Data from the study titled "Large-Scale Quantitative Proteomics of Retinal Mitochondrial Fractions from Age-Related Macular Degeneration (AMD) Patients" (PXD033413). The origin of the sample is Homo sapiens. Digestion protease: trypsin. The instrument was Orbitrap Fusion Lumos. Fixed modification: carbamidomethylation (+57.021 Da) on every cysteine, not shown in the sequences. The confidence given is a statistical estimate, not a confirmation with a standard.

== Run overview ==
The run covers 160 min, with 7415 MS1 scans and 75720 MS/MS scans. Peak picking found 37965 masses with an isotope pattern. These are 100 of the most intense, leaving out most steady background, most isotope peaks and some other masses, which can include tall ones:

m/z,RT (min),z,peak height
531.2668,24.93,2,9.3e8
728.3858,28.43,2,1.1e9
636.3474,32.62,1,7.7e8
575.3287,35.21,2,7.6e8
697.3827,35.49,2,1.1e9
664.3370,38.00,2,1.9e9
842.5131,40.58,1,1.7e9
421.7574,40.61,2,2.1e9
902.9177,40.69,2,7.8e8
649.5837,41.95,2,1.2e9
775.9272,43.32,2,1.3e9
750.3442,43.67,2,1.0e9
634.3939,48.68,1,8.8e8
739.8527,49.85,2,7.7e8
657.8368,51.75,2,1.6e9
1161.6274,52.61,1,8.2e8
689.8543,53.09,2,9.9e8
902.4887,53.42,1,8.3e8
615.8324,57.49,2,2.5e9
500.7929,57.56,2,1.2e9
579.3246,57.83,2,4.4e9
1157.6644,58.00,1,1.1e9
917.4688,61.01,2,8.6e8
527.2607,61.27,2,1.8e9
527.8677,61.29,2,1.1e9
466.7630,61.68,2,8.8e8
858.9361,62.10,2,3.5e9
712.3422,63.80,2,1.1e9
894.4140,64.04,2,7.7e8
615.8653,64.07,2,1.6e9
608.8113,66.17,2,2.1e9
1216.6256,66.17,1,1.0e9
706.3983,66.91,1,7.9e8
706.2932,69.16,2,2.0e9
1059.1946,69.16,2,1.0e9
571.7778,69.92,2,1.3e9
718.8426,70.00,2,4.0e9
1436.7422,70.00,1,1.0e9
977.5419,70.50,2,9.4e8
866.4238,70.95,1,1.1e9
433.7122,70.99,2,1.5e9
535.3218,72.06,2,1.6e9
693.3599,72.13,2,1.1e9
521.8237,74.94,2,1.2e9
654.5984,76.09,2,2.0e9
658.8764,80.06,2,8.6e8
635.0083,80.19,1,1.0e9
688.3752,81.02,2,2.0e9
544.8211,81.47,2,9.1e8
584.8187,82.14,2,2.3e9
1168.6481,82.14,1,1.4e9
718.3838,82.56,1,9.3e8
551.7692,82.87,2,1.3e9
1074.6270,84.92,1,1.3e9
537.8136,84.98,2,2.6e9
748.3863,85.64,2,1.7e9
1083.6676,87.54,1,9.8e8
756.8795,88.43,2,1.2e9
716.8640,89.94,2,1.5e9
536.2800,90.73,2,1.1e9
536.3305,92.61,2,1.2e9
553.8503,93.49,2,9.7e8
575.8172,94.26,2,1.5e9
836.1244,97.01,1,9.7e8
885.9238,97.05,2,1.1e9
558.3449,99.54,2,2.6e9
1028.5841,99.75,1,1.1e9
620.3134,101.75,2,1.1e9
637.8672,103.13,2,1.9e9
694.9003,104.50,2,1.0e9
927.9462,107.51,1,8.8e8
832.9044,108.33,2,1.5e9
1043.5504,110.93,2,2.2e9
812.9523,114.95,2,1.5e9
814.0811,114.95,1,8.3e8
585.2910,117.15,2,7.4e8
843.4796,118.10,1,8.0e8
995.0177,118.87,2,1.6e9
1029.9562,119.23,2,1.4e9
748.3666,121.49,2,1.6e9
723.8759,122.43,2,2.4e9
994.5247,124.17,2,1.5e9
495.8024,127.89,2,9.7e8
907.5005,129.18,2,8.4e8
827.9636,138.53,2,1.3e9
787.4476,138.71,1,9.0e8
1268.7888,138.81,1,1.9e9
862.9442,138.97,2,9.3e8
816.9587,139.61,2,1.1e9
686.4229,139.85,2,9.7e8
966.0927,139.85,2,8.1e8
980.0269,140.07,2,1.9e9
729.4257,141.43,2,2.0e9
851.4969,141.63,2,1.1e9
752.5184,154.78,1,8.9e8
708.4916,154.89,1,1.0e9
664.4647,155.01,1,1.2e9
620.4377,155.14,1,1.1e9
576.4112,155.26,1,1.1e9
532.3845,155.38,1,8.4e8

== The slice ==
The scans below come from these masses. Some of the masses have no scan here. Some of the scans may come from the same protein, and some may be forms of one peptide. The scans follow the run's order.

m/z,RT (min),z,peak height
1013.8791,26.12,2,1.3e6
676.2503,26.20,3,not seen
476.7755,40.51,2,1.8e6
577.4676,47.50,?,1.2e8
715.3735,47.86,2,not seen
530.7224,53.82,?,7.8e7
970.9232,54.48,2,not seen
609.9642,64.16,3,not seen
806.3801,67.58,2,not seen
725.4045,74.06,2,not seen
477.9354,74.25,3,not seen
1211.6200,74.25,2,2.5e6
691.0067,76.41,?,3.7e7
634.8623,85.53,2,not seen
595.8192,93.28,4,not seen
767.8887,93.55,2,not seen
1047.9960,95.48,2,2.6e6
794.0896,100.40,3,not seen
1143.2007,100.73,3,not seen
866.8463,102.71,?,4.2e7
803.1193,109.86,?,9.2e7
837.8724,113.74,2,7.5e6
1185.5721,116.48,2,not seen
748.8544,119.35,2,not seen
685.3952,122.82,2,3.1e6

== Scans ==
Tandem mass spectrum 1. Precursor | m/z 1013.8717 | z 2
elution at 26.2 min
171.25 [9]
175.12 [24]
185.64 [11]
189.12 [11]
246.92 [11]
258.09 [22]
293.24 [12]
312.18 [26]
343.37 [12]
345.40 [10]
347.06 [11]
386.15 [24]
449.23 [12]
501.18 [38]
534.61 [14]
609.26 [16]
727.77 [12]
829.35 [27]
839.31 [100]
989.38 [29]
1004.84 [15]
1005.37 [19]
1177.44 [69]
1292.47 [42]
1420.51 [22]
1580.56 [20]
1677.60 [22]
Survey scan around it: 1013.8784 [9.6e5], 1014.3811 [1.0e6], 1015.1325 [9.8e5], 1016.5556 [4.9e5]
Candidate sequences:
1. EGYPCQDGMCGYCHHR, probability 0.99
Source protein: Neuronal acetylcholine receptor subunit alpha-3 (CHRNA3, P32297)
Fragment ions:
* 839.31 = y13^2
* 1177.44 = y9
* 1292.47 = y10
* 501.18 = internal PCQD
* 989.38 = y7
* 829.35 = y6
* 312.18 = y2
* 175.12 = y1
* 386.15 = internal PCQ
* 1420.51 = y11
* 1677.60 = y13
* 258.09 = internal PC
* 1580.56 = y12
* 1005.37 = parent-17^2
* 609.26 = y4
* 449.23 = y3

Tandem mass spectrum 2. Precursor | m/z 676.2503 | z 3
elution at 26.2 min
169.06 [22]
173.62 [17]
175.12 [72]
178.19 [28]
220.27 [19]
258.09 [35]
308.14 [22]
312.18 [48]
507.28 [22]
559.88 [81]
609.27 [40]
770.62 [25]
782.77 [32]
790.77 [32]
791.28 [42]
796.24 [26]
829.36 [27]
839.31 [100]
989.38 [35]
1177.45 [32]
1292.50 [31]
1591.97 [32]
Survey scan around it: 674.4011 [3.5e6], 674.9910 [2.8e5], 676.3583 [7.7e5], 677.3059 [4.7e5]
Same neutral mass as scan 1, at another charge and at about the same time. Recurring here: scan 1's y1, y2, y4, y6, y7, y9, y10 and y13^2.
Candidate sequences:
1. EGYPCQDGMCGYCHHR, probability 0.99
Source protein: Neuronal acetylcholine receptor subunit alpha-3 (CHRNA3, P32297)
Fragment ions:
* 839.31 = y13^2
* 559.88 = y13^3
* 175.12 = y1
* 312.18 = y2
* 791.28 = y12^2 iso1
* 609.27 = y4
* 258.09 = internal PC
* 989.38 = y7
* 1177.45 = y9
* 790.77 = y12^2
* 1292.50 = y10
* 829.36 = y6
* 169.06 = b2-18

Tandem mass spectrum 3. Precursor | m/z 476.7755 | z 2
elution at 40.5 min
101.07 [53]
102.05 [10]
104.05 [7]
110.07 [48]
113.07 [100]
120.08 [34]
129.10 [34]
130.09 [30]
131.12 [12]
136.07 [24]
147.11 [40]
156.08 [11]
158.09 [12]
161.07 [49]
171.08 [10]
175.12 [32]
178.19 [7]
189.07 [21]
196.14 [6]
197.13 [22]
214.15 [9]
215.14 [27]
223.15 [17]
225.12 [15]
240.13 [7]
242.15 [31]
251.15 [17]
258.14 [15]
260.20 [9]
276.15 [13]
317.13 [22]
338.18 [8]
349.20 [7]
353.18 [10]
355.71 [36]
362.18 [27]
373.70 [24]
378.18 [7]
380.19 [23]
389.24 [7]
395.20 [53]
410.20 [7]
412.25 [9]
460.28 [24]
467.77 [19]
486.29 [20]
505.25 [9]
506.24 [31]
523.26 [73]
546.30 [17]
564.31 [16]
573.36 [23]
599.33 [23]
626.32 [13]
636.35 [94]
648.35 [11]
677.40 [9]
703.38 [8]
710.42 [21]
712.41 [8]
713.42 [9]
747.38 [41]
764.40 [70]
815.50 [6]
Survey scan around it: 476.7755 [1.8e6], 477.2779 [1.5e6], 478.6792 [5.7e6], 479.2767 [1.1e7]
Candidate sequences:
1. ELHIALEK, probability 0.99
Source protein: Proton-coupled zinc antiporter SLC30A5 (SLC30A5, Q8TAD4)
Fragment ions:
* 110.07 = immonium H
* 147.11 = y1
* 355.71 = y6^2
* 129.10 = y1-18
* 130.09 = y1-17
* 215.14 = a2
* 362.18 = b3-18
* 460.28 = y4
* 380.19 = b3
* 573.36 = y5
* 710.42 = y6
* 467.77 = parent-18^2
* 546.30 = b5-18
* 564.31 = b5
* 258.14 = y2-18
* 225.12 = b2-18
* 276.15 = y2
* 102.05 = a1
* 412.25 = y7^2
* 677.40 = b6
* 389.24 = y3

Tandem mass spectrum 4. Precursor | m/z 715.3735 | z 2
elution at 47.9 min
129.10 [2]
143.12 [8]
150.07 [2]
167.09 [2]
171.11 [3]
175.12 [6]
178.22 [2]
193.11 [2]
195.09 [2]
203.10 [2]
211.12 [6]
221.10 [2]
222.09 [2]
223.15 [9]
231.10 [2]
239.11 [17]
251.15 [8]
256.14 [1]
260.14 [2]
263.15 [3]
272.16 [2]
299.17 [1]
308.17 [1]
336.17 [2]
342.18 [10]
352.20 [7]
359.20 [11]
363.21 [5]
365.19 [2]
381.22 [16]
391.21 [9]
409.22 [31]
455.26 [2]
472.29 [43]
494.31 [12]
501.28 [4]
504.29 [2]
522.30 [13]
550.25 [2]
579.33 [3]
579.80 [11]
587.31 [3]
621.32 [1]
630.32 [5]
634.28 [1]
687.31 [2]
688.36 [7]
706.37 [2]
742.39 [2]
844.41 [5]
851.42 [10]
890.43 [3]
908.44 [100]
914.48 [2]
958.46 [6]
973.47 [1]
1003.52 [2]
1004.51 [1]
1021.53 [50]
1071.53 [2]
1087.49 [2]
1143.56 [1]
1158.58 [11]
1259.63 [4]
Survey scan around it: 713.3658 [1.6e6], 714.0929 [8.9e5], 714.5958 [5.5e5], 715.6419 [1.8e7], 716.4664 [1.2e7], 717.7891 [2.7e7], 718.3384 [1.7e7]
Candidate sequences:
1. GITHIGYTDLPSR, probability 0.99
Source protein: NAD(P) transhydrogenase, mitochondrial (NNT, Q13423)
Fragment ions:
* 908.44 = y8
* 1021.53 = y9
* 472.29 = y4
* 409.22 = b4
* 239.11 = internal TH
* 381.22 = a4
* 522.30 = b5
* 494.31 = a5
* 579.80 = y10^2
* 1158.58 = y10
* 359.20 = y3
* 342.18 = y3-17
* 851.42 = y7
* 223.15 = internal HI-28
* 391.21 = b4-18
* 143.12 = a2
* 251.15 = internal HI
* 688.36 = y6
* 352.20 = internal ITH
* 175.12 = y1
* 211.12 = internal TH-28
* 958.46 = b9
* 630.32 = y11^2
* 1259.63 = y11
* 171.11 = b2
* 587.31 = y5
* 579.33 = b6
* 890.43 = y8-18
* 706.37 = parent-18^2
* 272.16 = b3
* 336.17 = y6-17^2
* 742.39 = b7
* 1071.53 = b10
* 504.29 = b5-18
* 455.26 = y4-17
* 221.10 = internal TH-18
* 1003.52 = y9-18
* 1004.51 = y9-17
* 621.32 = y11-18^2
* 308.17 = internal HIG

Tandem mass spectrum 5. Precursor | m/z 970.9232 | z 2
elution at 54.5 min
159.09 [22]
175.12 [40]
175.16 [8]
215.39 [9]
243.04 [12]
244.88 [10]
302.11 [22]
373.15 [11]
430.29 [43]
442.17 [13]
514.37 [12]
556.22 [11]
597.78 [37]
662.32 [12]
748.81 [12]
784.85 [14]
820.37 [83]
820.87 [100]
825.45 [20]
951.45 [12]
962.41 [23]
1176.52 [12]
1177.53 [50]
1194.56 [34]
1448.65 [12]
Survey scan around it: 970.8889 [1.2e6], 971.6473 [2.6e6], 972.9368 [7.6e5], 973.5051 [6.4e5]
Candidate sequences:
1. WDASASEPEYMEDVRR, probability 0.90
Source protein: Mitofusin-1 (MFN1, Q8IWA4)
Fragment ions:
* 820.87 = y14^2 iso1
* 820.37 = y14^2
* 1177.53 = y9-17
* 430.29 = y3
* 175.12 = y1
* 597.78 = y9^2
* 1194.56 = y9
* 962.41 = parent-17^2
* 302.11 = b2
* 159.09 = immonium W
* 784.85 = y13^2
* 442.17 = b4-18
* 373.15 = b3

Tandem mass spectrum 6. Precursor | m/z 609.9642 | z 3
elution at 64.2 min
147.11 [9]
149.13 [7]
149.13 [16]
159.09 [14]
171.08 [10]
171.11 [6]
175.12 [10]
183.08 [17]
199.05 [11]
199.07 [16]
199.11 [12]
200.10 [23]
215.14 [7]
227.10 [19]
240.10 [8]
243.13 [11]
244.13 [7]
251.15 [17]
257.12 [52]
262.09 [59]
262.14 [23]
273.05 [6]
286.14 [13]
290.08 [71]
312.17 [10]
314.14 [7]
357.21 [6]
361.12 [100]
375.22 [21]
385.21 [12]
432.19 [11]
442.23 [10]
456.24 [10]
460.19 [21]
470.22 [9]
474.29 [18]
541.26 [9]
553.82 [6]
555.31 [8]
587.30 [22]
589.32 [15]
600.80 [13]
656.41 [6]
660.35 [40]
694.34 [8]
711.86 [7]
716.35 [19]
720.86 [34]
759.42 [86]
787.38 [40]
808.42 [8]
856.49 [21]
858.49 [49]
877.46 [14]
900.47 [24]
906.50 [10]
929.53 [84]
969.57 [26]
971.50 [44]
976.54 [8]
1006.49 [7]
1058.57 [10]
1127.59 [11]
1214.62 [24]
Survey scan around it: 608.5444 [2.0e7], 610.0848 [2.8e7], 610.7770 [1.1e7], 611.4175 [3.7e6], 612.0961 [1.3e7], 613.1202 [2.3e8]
Candidate sequences:
1. AQGMPESGVALAEGFHAR, probability 0.99
Source protein: Mitofusin-1 (MFN1, Q8IWA4)
Fragment ions:
* 257.12 = b3
* 971.50 = y9
* 787.38 = y7
* 720.86 = y14^2
* 900.47 = y8
* 1214.62 = y12
* 200.10 = b2
* 587.30 = y5
* 716.35 = y6
* 183.08 = b2-17
* 385.21 = internal ALAE
* 1127.59 = y11
* 175.12 = y1
* 541.26 = internal PESGVA
* 470.22 = internal PESGV
* 240.10 = b3-17
* 314.14 = internal PES
* 711.86 = y14-18^2

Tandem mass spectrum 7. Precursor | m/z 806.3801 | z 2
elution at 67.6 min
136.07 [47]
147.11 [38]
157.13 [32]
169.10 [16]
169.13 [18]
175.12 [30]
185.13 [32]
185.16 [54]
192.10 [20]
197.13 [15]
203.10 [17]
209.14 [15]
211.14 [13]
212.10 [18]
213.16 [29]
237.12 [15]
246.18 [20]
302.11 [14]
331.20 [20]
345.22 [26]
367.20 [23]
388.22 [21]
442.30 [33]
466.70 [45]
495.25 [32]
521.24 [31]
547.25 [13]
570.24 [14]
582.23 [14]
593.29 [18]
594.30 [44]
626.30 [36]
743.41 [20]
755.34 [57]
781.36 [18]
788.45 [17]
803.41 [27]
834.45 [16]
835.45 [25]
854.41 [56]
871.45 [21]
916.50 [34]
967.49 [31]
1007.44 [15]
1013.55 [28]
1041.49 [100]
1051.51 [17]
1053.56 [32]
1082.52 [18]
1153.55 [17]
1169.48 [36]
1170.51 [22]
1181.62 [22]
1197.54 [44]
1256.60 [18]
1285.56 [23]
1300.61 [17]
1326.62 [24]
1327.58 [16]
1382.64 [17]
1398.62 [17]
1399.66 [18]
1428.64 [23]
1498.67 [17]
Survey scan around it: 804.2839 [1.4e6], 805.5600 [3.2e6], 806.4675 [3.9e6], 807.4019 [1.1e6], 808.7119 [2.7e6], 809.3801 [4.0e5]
Candidate sequences:
1. IATEDDLVEMQGYK, probability 0.99
Source protein: Mitofusin-1 (MFN1, Q8IWA4)
Fragment ions:
* 755.34 = y6
* 854.41 = y7
* 136.07 = immonium Y
* 1197.54 = y10
* 147.11 = y1
* 626.30 = y5
* 495.25 = y4
* 157.13 = a2
* 185.13 = b2
* 967.49 = y8
* 367.20 = y3
* 1285.56 = b12-17
* 1082.52 = y9
* 1498.67 = y13

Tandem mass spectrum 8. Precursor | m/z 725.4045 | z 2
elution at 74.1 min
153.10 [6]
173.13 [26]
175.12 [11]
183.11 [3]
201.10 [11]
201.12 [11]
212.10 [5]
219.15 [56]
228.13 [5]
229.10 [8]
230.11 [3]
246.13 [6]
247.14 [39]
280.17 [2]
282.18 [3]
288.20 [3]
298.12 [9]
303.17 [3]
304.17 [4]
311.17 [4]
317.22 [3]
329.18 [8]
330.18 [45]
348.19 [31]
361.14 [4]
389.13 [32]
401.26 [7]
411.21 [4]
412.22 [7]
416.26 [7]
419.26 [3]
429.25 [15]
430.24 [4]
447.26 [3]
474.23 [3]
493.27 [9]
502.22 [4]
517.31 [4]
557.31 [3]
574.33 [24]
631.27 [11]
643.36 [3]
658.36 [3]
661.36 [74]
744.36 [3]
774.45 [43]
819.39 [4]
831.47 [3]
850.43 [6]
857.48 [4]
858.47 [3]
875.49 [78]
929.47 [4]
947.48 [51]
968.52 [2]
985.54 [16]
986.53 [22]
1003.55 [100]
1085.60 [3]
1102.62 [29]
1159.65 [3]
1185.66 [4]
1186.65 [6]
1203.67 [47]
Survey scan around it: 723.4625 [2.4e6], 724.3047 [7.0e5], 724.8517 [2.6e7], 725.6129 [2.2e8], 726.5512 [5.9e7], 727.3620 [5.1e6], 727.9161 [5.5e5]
Candidate sequences:
1. FVTVQTISGTGALR, probability 0.99
Source protein: Aspartate aminotransferase, mitochondrial (GOT2, P00505)
Fragment ions:
* 1003.55 = y10
* 875.49 = y9
* 661.36 = y7
* 219.15 = a2
* 1203.67 = y12
* 330.18 = b3-18
* 774.45 = y8
* 247.14 = b2
* 348.19 = b3
* 1102.62 = y11
* 173.13 = internal VT-28
* 574.33 = y6
* 986.53 = y10-17
* 985.54 = y10-18
* 429.25 = b4-18
* 175.12 = y1
* 201.12 = internal VT
* 493.27 = y10-18^2
* 329.18 = internal TVQ
* 416.26 = y4
* 1186.65 = y12-17
* 212.10 = internal QT-18
* 228.13 = internal VQ
* 311.17 = internal TVQ-18
* 517.31 = y5
* 1185.66 = y12-18
* 857.48 = y9-18
* 447.26 = b4
* 643.36 = y7-18
* 230.11 = internal QT
* 658.36 = b6-18
* 858.47 = b8-18
* 183.11 = internal VT-18
* 557.31 = b5-18
* 419.26 = a4
* 288.20 = y2
* 1085.60 = y11-17

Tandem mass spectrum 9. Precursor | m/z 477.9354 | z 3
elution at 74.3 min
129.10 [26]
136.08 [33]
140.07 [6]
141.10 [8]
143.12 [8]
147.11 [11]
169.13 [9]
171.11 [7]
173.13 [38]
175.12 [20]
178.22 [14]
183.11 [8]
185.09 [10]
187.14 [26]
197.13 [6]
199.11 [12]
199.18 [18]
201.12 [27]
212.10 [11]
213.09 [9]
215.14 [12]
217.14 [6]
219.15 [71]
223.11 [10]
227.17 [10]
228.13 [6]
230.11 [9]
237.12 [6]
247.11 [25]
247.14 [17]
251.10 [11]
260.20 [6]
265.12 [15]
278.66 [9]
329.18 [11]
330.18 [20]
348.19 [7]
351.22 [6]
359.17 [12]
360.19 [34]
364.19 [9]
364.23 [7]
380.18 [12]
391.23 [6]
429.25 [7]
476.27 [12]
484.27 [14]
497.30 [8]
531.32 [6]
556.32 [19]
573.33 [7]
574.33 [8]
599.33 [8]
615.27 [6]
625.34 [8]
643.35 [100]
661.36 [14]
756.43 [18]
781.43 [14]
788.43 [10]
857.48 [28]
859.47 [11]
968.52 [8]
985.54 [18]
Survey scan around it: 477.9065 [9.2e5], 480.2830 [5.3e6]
Candidate sequences: unknown

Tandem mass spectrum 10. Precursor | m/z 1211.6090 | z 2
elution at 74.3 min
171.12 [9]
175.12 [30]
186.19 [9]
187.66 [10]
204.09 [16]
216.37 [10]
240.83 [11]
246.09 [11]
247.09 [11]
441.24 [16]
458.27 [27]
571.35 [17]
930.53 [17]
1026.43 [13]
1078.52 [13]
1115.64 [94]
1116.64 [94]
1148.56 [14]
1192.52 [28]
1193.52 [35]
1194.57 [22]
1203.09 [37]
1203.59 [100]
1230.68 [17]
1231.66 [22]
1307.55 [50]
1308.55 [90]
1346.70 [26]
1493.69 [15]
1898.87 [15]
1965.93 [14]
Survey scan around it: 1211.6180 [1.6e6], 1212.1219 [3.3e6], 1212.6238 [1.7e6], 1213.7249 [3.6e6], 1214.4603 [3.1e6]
Candidate sequences:
1. MNLGVGAYRDDN[Deamidated]GKPYVLPSVR, probability 0.40
Source protein: Aspartate aminotransferase, mitochondrial (GOT2, P00505), if the peptide is right
Fragment ions:
* 1203.59 = parent-17^2 iso1
* 1115.64 = y10
* 1116.64 = y10 iso1
* 1307.55 = b12
* 1203.09 = parent-17^2
* 1193.52 = b11 iso1
* 175.12 = y1
* 1192.52 = b11
* 458.27 = y4
* 571.35 = y5
* 1230.68 = y11
* 930.53 = y8
* 441.24 = y4-17
* 246.09 = b2

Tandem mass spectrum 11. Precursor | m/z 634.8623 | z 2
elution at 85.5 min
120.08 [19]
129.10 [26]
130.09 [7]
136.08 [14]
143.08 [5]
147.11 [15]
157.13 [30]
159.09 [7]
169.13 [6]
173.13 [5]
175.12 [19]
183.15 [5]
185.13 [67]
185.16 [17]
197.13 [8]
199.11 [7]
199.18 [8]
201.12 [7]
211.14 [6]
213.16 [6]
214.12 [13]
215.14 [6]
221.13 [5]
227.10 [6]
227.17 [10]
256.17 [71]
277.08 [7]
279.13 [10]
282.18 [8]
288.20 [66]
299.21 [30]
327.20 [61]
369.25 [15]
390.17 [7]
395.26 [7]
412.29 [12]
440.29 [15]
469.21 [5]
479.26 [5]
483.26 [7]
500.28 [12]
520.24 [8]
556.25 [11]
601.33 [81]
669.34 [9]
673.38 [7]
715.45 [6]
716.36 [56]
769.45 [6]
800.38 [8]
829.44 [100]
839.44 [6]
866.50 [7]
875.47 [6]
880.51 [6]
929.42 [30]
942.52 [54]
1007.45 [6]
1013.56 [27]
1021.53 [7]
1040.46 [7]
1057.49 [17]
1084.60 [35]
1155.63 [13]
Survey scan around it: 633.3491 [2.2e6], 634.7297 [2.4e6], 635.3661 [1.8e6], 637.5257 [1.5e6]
Candidate sequences:
1. IAAAILN[Deamidated]TPDLR, probability 0.99
Source protein: Aspartate aminotransferase, mitochondrial (GOT2, P00505)
Fragment ions:
* 829.44 = y7
* 601.33 = y5
* 256.17 = b3
* 185.13 = b2
* 288.20 = y2
* 327.20 = b4
* 716.36 = y6
* 942.52 = y8
* 1084.60 = y10
* 157.13 = a2
* 299.21 = a4
* 1013.56 = y9
* 175.12 = y1
* 369.25 = internal AAIL
* 440.29 = b5
* 1155.63 = y11
* 214.12 = internal AAA
* 500.28 = y4
* 412.29 = a5
* 227.17 = internal IL
* 199.18 = internal IL-28
* 483.26 = y4-17
* 199.11 = internal TP
* 866.50 = b9
* 769.45 = b8
* 143.08 = internal AA

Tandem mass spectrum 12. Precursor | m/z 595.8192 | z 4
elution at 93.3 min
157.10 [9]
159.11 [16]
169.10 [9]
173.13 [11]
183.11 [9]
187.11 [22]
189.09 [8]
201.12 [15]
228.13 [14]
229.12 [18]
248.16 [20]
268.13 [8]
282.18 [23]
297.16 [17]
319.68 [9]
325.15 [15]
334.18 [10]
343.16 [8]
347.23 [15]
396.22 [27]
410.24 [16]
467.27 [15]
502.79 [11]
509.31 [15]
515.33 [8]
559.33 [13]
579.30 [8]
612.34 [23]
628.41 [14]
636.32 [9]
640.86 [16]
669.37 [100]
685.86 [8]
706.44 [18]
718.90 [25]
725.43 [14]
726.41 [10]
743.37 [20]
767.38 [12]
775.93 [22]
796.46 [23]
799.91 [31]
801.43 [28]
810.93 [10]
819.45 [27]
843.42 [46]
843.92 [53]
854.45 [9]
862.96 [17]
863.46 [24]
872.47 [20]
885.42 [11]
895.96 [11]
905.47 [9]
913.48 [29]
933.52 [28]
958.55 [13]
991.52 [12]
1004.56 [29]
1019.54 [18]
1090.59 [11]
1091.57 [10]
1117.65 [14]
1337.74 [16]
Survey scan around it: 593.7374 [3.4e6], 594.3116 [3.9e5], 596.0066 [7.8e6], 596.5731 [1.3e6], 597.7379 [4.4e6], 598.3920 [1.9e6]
Candidate sequences:
1. ISVAGVT[Formyl]SSNVGYLAHAIHQVTK, probability 0.30
2. ISVAGVTS[Formyl]SNVGYLAHAIHQVTK, probability 0.05
Source protein: Aspartate aminotransferase, mitochondrial (GOT2, P00505), if the peptide is right
Fragment ions (best match):
* 669.37 = y12^2
* 1004.56 = y9
* 933.52 = y8
* 819.45 = y15^2
* 718.90 = y13^2
* 863.46 = y16^2 iso1
* 796.46 = y7
* 282.18 = b3-18
* 612.34 = y5
* 187.11 = internal SV
* 775.93 = y14^2
* 248.16 = y2
* 229.12 = internal VT[Formyl]
* 862.96 = y16^2
* 410.24 = b5-18
* 1337.74 = y12
* 640.86 = y11^2
* 159.11 = internal SV-28
* 201.12 = b2
* 509.31 = b6-18
* 347.23 = y3
* 467.27 = y8^2
* 1117.65 = y10
* 228.13 = internal QV
* 725.43 = y6
* 559.33 = y10^2
* 173.13 = a2
* 1090.59 = y21^2
* 502.79 = y9^2
* 810.93 = y15-17^2
* 334.18 = internal GYL
* 183.11 = b2-18
* 854.45 = y16-17^2
* 157.10 = internal GV
* 169.10 = internal SV-18

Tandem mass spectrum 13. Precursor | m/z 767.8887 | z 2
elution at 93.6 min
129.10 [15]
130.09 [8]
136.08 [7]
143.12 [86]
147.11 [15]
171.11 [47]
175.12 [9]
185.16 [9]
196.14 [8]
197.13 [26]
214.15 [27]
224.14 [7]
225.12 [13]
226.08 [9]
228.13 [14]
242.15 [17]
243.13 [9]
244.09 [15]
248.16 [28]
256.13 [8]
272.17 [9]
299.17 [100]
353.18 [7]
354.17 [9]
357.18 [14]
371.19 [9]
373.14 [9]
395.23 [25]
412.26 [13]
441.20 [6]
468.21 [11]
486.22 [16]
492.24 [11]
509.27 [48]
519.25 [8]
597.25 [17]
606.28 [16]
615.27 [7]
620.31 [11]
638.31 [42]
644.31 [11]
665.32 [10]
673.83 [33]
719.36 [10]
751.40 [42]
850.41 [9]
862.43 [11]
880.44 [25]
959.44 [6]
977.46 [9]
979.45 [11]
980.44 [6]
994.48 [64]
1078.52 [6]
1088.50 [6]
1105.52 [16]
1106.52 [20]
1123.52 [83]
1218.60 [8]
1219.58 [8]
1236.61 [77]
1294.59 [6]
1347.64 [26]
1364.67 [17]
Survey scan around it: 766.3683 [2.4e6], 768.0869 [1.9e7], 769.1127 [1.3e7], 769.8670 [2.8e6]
Candidate sequences:
1. AVQLENELENFTK, probability 0.99
Source protein: Mitofusin-1 (MFN1, Q8IWA4)
Fragment ions:
* 299.17 = b3
* 143.12 = a2
* 1123.52 = y9
* 1236.61 = y10
* 994.48 = y8
* 509.27 = y4
* 171.11 = b2
* 638.31 = y5
* 751.40 = y6
* 673.83 = y11-18^2
* 248.16 = y2
* 214.15 = internal QL-28
* 1347.64 = y11-17
* 395.23 = y3
* 880.44 = y7
* 1106.52 = y9-18 iso1
* 242.15 = internal QL
* 1364.67 = y11
* 1105.52 = y9-18
* 486.22 = internal LENE
* 244.09 = internal EN
* 129.10 = y1-18
* 147.11 = y1
* 228.13 = internal VQ
* 357.18 = internal LEN
* 412.26 = b4
* 225.12 = internal LE-18
* 862.43 = y7-18
* 620.31 = y5-18
* 492.24 = y4-17
* 226.08 = internal EN-18
* 371.19 = internal QLE
* 977.46 = y8-17
* 373.14 = internal ENE
* 243.13 = internal LE
* 1218.60 = y10-18
* 1219.58 = y10-17
* 130.09 = y1-17
* 353.18 = internal QLE-18

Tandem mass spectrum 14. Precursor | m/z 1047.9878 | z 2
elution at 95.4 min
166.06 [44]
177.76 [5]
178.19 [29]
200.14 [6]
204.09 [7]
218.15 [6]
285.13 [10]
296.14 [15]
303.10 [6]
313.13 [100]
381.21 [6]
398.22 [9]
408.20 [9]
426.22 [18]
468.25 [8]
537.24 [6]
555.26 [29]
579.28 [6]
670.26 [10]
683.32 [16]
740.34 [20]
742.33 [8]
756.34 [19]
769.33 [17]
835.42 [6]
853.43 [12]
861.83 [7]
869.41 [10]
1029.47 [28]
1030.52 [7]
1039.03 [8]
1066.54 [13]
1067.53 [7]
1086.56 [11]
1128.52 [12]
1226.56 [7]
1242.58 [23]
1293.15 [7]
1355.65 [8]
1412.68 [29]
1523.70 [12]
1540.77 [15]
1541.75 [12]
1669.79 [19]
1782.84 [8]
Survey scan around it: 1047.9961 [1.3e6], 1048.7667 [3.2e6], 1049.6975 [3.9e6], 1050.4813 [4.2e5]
Candidate sequences:
1. [Formyl]-HFIEQGINVCLCQSYAK, probability 0.90
Source protein: Aspartate aminotransferase, mitochondrial (GOT2, P00505)
Fragment ions:
* 313.13 = b2
* 166.06 = b1
* 1412.68 = y12
* 555.26 = b4
* 1242.58 = y10
* 740.34 = b6
* 1669.79 = y14
* 756.34 = y6
* 426.22 = b3
* 683.32 = b5
* 1066.54 = b9
* 1523.70 = y13-17
* 853.43 = b7
* 1128.52 = y9
* 285.13 = a2
* 869.41 = y7
* 408.20 = b3-18
* 398.22 = a3
* 1782.84 = y15
* 468.25 = y4
* 1355.65 = y11
* 1226.56 = b10
* 537.24 = b4-18
* 579.28 = y5-17
* 381.21 = y3
* 835.42 = b7-18
* 218.15 = y2
* 200.14 = y2-18

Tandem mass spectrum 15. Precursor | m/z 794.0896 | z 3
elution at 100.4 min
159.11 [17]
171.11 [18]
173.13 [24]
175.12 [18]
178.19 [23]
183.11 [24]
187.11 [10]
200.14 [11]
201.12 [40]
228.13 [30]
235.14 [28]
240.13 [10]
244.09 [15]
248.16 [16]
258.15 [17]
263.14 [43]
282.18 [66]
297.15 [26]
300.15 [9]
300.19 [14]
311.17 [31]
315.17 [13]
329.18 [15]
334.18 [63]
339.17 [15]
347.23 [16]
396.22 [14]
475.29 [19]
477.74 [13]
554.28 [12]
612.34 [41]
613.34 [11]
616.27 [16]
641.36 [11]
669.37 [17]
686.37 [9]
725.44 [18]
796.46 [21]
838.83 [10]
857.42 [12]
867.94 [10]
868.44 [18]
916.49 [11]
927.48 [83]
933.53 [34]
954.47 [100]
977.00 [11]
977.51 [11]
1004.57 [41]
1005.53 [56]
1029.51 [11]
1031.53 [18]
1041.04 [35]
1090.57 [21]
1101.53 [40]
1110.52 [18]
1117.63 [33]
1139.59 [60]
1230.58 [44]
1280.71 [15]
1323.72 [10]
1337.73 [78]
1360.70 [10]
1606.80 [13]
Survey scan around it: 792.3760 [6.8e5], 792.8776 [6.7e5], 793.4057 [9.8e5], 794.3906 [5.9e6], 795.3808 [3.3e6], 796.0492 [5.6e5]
Candidate sequences:
1. ISVAGVTS[Formyl]SNVGYLAHAIHQVTK, probability 0.35
2. ISVAGVTSS[Formyl]NVGYLAHAIHQVTK, probability 0.35
3. ISVAGVT[Formyl]SSNVGYLAHAIHQVTK, probability 0.15
Source protein: Aspartate aminotransferase, mitochondrial (GOT2, P00505)
Fragment ions (best match):
* 927.48 = y17^2
* 1337.73 = y12
* 282.18 = b3-18
* 334.18 = internal GYL
* 1005.53 = y19^2
* 612.34 = y5
* 1004.57 = y9
* 201.12 = b2
* 1041.04 = y20^2
* 933.53 = y8
* 1117.63 = y10
* 311.17 = internal QVT-18
* 228.13 = internal QV
* 173.13 = a2
* 183.11 = b2-18
* 796.46 = y7
* 1090.57 = y21^2
* 475.29 = y4
* 725.44 = y6
* 171.11 = internal VA
* 868.44 = y16-17^2
* 258.15 = internal SVA
* 159.11 = internal SV-28
* 669.37 = y12^2
* 248.16 = y2
* 347.23 = y3
* 329.18 = internal QVT
* 1280.71 = y11
* 300.19 = b3
* 315.17 = internal SVAG
* 916.49 = y8-17
* 977.00 = y18^2
* 200.14 = internal QV-28
* 187.11 = internal SV
* 240.13 = internal SVA-18
* 867.94 = y16-18^2

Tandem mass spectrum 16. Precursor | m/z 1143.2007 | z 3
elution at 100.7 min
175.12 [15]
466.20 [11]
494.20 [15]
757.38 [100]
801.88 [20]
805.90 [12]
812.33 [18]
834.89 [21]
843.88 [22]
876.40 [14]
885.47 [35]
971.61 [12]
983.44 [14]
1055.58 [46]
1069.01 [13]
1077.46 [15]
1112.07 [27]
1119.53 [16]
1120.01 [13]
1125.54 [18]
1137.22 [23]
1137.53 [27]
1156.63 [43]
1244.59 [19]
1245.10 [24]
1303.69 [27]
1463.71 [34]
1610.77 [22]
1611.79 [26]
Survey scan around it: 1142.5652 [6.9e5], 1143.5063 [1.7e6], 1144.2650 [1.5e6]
Candidate sequences:
1. EGSTHNWQHITD[Dehydrated]QIGMFCFTGLKPEQVER, probability 0.75
2. EGSTHNWQHIT[Dehydrated]DQIGMFCFTGLKPEQVER, probability 0.10
Source protein: Aspartate aminotransferase, mitochondrial (GOT2, P00505)
Fragment ions (best match):
* 757.38 = y6
* 1055.58 = y9
* 1156.63 = y10
* 885.47 = y7
* 1463.71 = y12
* 1303.69 = y11
* 1137.53 = parent-17^3
* 843.88 = b15^2
* 1610.77 = y13
* 834.89 = b15-18^2
* 1244.59 = y21^2
* 812.33 = b7
* 1119.53 = y19^2
* 1077.46 = b9
* 494.20 = b5-18
* 175.12 = y1
* 1069.01 = y18^2
* 805.90 = y13^2

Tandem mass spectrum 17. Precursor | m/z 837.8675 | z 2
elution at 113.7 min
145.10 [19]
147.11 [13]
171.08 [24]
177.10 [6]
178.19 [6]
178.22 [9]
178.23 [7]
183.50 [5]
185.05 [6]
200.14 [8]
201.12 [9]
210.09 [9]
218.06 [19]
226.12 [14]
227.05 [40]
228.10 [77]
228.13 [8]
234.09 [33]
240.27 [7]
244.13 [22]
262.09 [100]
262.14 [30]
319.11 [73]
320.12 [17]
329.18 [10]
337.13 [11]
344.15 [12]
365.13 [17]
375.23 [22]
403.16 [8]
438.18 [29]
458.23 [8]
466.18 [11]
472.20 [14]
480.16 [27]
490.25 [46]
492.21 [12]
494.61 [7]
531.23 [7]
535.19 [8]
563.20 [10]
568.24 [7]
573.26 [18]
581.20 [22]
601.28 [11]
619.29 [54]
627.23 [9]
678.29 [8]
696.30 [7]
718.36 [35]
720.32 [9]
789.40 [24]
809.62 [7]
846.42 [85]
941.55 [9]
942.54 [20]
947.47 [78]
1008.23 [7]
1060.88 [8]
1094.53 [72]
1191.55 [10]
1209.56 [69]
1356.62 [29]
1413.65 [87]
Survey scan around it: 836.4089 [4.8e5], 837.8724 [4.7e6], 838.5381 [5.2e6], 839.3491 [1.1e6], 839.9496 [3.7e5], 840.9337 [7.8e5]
Candidate sequences:
1. TCGFDFTGAVEDIS[Formyl]K, probability 0.90
Source protein: Aspartate aminotransferase, mitochondrial (GOT2, P00505)
Fragment ions:
* 262.09 = b2
* 1413.65 = y13
* 846.42 = y8
* 947.47 = y9
* 319.11 = b3
* 1094.53 = y10
* 1209.56 = y11
* 619.29 = y5
* 490.25 = y4
* 718.36 = y6
* 234.09 = a2
* 262.14 = y2
* 1356.62 = y12
* 438.18 = a4
* 480.16 = internal CGFD
* 789.40 = y7
* 375.23 = y3
* 581.20 = b5
* 244.13 = y2-18
* 218.06 = internal CG
* 365.13 = internal CGF
* 147.11 = y1
* 344.15 = internal VED
* 466.18 = b4
* 601.28 = y5-18
* 563.20 = b5-18
* 329.18 = internal TGAV
* 1191.55 = y11-18
* 228.13 = internal GAV

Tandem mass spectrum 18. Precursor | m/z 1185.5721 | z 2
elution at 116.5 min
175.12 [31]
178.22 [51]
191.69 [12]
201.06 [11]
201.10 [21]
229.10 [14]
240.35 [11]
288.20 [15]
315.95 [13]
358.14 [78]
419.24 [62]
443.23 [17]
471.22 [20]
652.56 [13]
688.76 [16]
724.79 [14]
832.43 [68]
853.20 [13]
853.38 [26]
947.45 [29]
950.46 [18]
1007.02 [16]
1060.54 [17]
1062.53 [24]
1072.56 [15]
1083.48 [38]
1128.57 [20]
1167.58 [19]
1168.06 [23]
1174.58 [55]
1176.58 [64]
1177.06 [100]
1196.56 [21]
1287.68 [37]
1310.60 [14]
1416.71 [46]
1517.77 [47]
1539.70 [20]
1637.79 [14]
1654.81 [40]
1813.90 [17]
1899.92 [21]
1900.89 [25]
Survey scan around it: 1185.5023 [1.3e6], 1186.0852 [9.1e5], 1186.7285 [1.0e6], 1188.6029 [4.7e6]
Candidate sequences:
1. PMEISGTHTEINLDNAIDMIR, probability 0.99
Source protein: NAD(P) transhydrogenase, mitochondrial (NNT, Q13423)
Fragment ions:
* 1177.06 = parent-17^2
* 358.14 = b3
* 832.43 = y7
* 1176.58 = parent-18^2
* 419.24 = y3
* 1174.58 = y10
* 1517.77 = y13
* 1416.71 = y12
* 1654.81 = y14
* 1083.48 = b10
* 1287.68 = y11
* 175.12 = y1
* 947.45 = y8
* 853.38 = b8
* 1062.53 = y19-18^2
* 1196.56 = b11
* 1899.92 = y17
* 201.10 = a2
* 471.22 = b4
* 950.46 = y17^2
* 1060.54 = y9
* 443.23 = a4
* 288.20 = y2
* 1310.60 = b12
* 1637.79 = y14-17
* 229.10 = b2

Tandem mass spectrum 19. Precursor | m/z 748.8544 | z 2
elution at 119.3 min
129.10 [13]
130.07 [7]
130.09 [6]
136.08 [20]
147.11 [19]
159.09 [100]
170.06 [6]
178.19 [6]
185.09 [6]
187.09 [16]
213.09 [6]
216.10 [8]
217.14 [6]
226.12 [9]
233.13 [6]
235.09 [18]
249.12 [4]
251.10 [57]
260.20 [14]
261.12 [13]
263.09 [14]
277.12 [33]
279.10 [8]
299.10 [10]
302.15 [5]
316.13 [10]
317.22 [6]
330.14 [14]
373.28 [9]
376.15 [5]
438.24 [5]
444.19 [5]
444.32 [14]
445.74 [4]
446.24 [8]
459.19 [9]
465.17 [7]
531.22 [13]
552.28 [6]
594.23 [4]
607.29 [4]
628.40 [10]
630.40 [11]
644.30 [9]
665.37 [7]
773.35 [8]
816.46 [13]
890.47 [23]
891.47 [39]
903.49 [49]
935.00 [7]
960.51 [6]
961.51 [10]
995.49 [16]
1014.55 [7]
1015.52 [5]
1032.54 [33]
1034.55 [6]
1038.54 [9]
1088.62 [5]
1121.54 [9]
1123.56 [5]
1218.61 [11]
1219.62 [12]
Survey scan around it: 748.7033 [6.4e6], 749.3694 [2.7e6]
Candidate sequences:
1. DYWESGEWAIIK, probability 0.99
Source protein: Neuronal acetylcholine receptor subunit alpha-3 (CHRNA3, P32297)
Fragment ions:
* 159.09 = immonium W
* 251.10 = a2
* 903.49 = y8
* 1032.54 = y9
* 136.08 = immonium Y
* 147.11 = y1
* 260.20 = y2
* 444.32 = y4
* 129.10 = y1-18
* 816.46 = y7
* 1219.62 = y10 iso1
* 630.40 = y5
* 1218.61 = y10
* 316.13 = internal WE
* 373.28 = y3
* 279.10 = b2
* 465.17 = b3
* 130.09 = y1-17
* 444.19 = internal GEWA
* 594.23 = b4

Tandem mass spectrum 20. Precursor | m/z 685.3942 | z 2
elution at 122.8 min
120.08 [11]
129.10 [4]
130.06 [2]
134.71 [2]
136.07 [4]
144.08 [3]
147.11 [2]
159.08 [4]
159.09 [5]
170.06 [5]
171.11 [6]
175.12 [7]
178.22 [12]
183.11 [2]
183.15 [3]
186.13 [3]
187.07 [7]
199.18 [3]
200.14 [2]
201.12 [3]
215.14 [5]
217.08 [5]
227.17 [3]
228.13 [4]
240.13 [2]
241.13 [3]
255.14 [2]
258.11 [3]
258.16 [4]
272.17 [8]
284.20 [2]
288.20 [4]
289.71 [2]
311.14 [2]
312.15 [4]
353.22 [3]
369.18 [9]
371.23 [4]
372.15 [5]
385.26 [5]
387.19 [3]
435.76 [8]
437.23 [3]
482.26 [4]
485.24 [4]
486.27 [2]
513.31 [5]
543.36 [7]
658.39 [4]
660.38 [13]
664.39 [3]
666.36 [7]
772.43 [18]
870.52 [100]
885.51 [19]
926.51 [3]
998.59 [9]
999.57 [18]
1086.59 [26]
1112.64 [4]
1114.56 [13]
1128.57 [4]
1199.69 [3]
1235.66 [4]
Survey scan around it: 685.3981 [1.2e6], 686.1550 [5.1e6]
Candidate sequences:
1. LGLSEPIFQLPR, probability 0.99
Source protein: Mitofusin-1 (MFN1, Q8IWA4)
Fragment ions:
* 870.52 = y7
* 1086.59 = y9
* 999.57 = y8
* 660.38 = y5
* 120.08 = immonium F
* 272.17 = y2
* 435.76 = y7^2
* 175.12 = y1
* 171.11 = b2
* 385.26 = y3
* 217.08 = internal SE
* 513.31 = y4
* 482.26 = b5-18
* 371.23 = b4
* 387.19 = internal GLSE
* 1199.69 = y10
* 353.22 = b4-18
* 201.12 = internal LS
* 284.20 = b3
* 255.14 = y2-17
* 486.27 = internal PIFQ
* 183.11 = internal LS-18

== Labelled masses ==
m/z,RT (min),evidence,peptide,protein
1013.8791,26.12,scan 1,EGYPCQDGMCGYCHHR,CHRNA3
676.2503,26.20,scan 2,EGYPCQDGMCGYCHHR,CHRNA3
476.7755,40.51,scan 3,ELHIALEK,SLC30A5
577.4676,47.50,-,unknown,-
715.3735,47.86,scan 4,GITHIGYTDLPSR,NNT
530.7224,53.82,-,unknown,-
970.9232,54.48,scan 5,WDASASEPEYMEDVRR,MFN1
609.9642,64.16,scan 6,AQGMPESGVALAEGFHAR,MFN1
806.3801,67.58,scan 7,IATEDDLVEMQGYK,MFN1
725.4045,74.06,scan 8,FVTVQTISGTGALR,GOT2
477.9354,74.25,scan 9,unknown,-
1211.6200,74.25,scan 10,MNLGVGAYRDDN[Deamidated]GKPYVLPSVR (only a guess),"GOT2, if the peptide is right"
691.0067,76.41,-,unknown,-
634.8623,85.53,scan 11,IAAAILN[Deamidated]TPDLR,GOT2
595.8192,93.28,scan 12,ISVAGVT[Formyl]SSNVGYLAHAIHQVTK (only a guess),"GOT2, if the peptide is right"
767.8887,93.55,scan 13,AVQLENELENFTK,MFN1
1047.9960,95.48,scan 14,[Formyl]-HFIEQGINVCLCQSYAK,GOT2
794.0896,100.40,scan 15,ISVAGVTS[Formyl]SNVGYLAHAIHQVTK (site uncertain),GOT2
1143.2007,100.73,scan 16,EGSTHNWQHITD[Dehydrated]QIGMFCFTGLKPEQVER (site uncertain),GOT2
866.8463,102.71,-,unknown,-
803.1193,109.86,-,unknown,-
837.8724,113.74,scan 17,TCGFDFTGAVEDIS[Formyl]K,GOT2
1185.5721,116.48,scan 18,PMEISGTHTEINLDNAIDMIR,NNT
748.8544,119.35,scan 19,DYWESGEWAIIK,CHRNA3
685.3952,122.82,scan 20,LGLSEPIFQLPR,MFN1

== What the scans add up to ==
- Scans 1, 2 and 19: 2 peptides of Neuronal acetylcholine receptor subunit alpha-3 (CHRNA3, P32297). These scans cover residues 200-211 and 393-408 of its 505 residues.
- Scans 4 and 18: 2 peptides of NAD(P) transhydrogenase, mitochondrial (NNT, Q13423). These scans cover residues 367-379 and 902-922 of its 1086 residues.
- Scans 5, 6, 7, 13 and 20: 5 peptides of Mitofusin-1 (MFN1, Q8IWA4). These scans cover residues 48-61, 239-254, 296-313, 546-557 and 719-731 of its 741 residues.
- Scans 8, 11, 14, 15, 16 and 17: 6 peptides of Aspartate aminotransferase, mitochondrial (GOT2, P00505). These scans cover residues 126-139, 186-200, 263-279, 326-337, 365-393 and 408-430 of its 430 residues. Scans 10 and 12 may belong here too.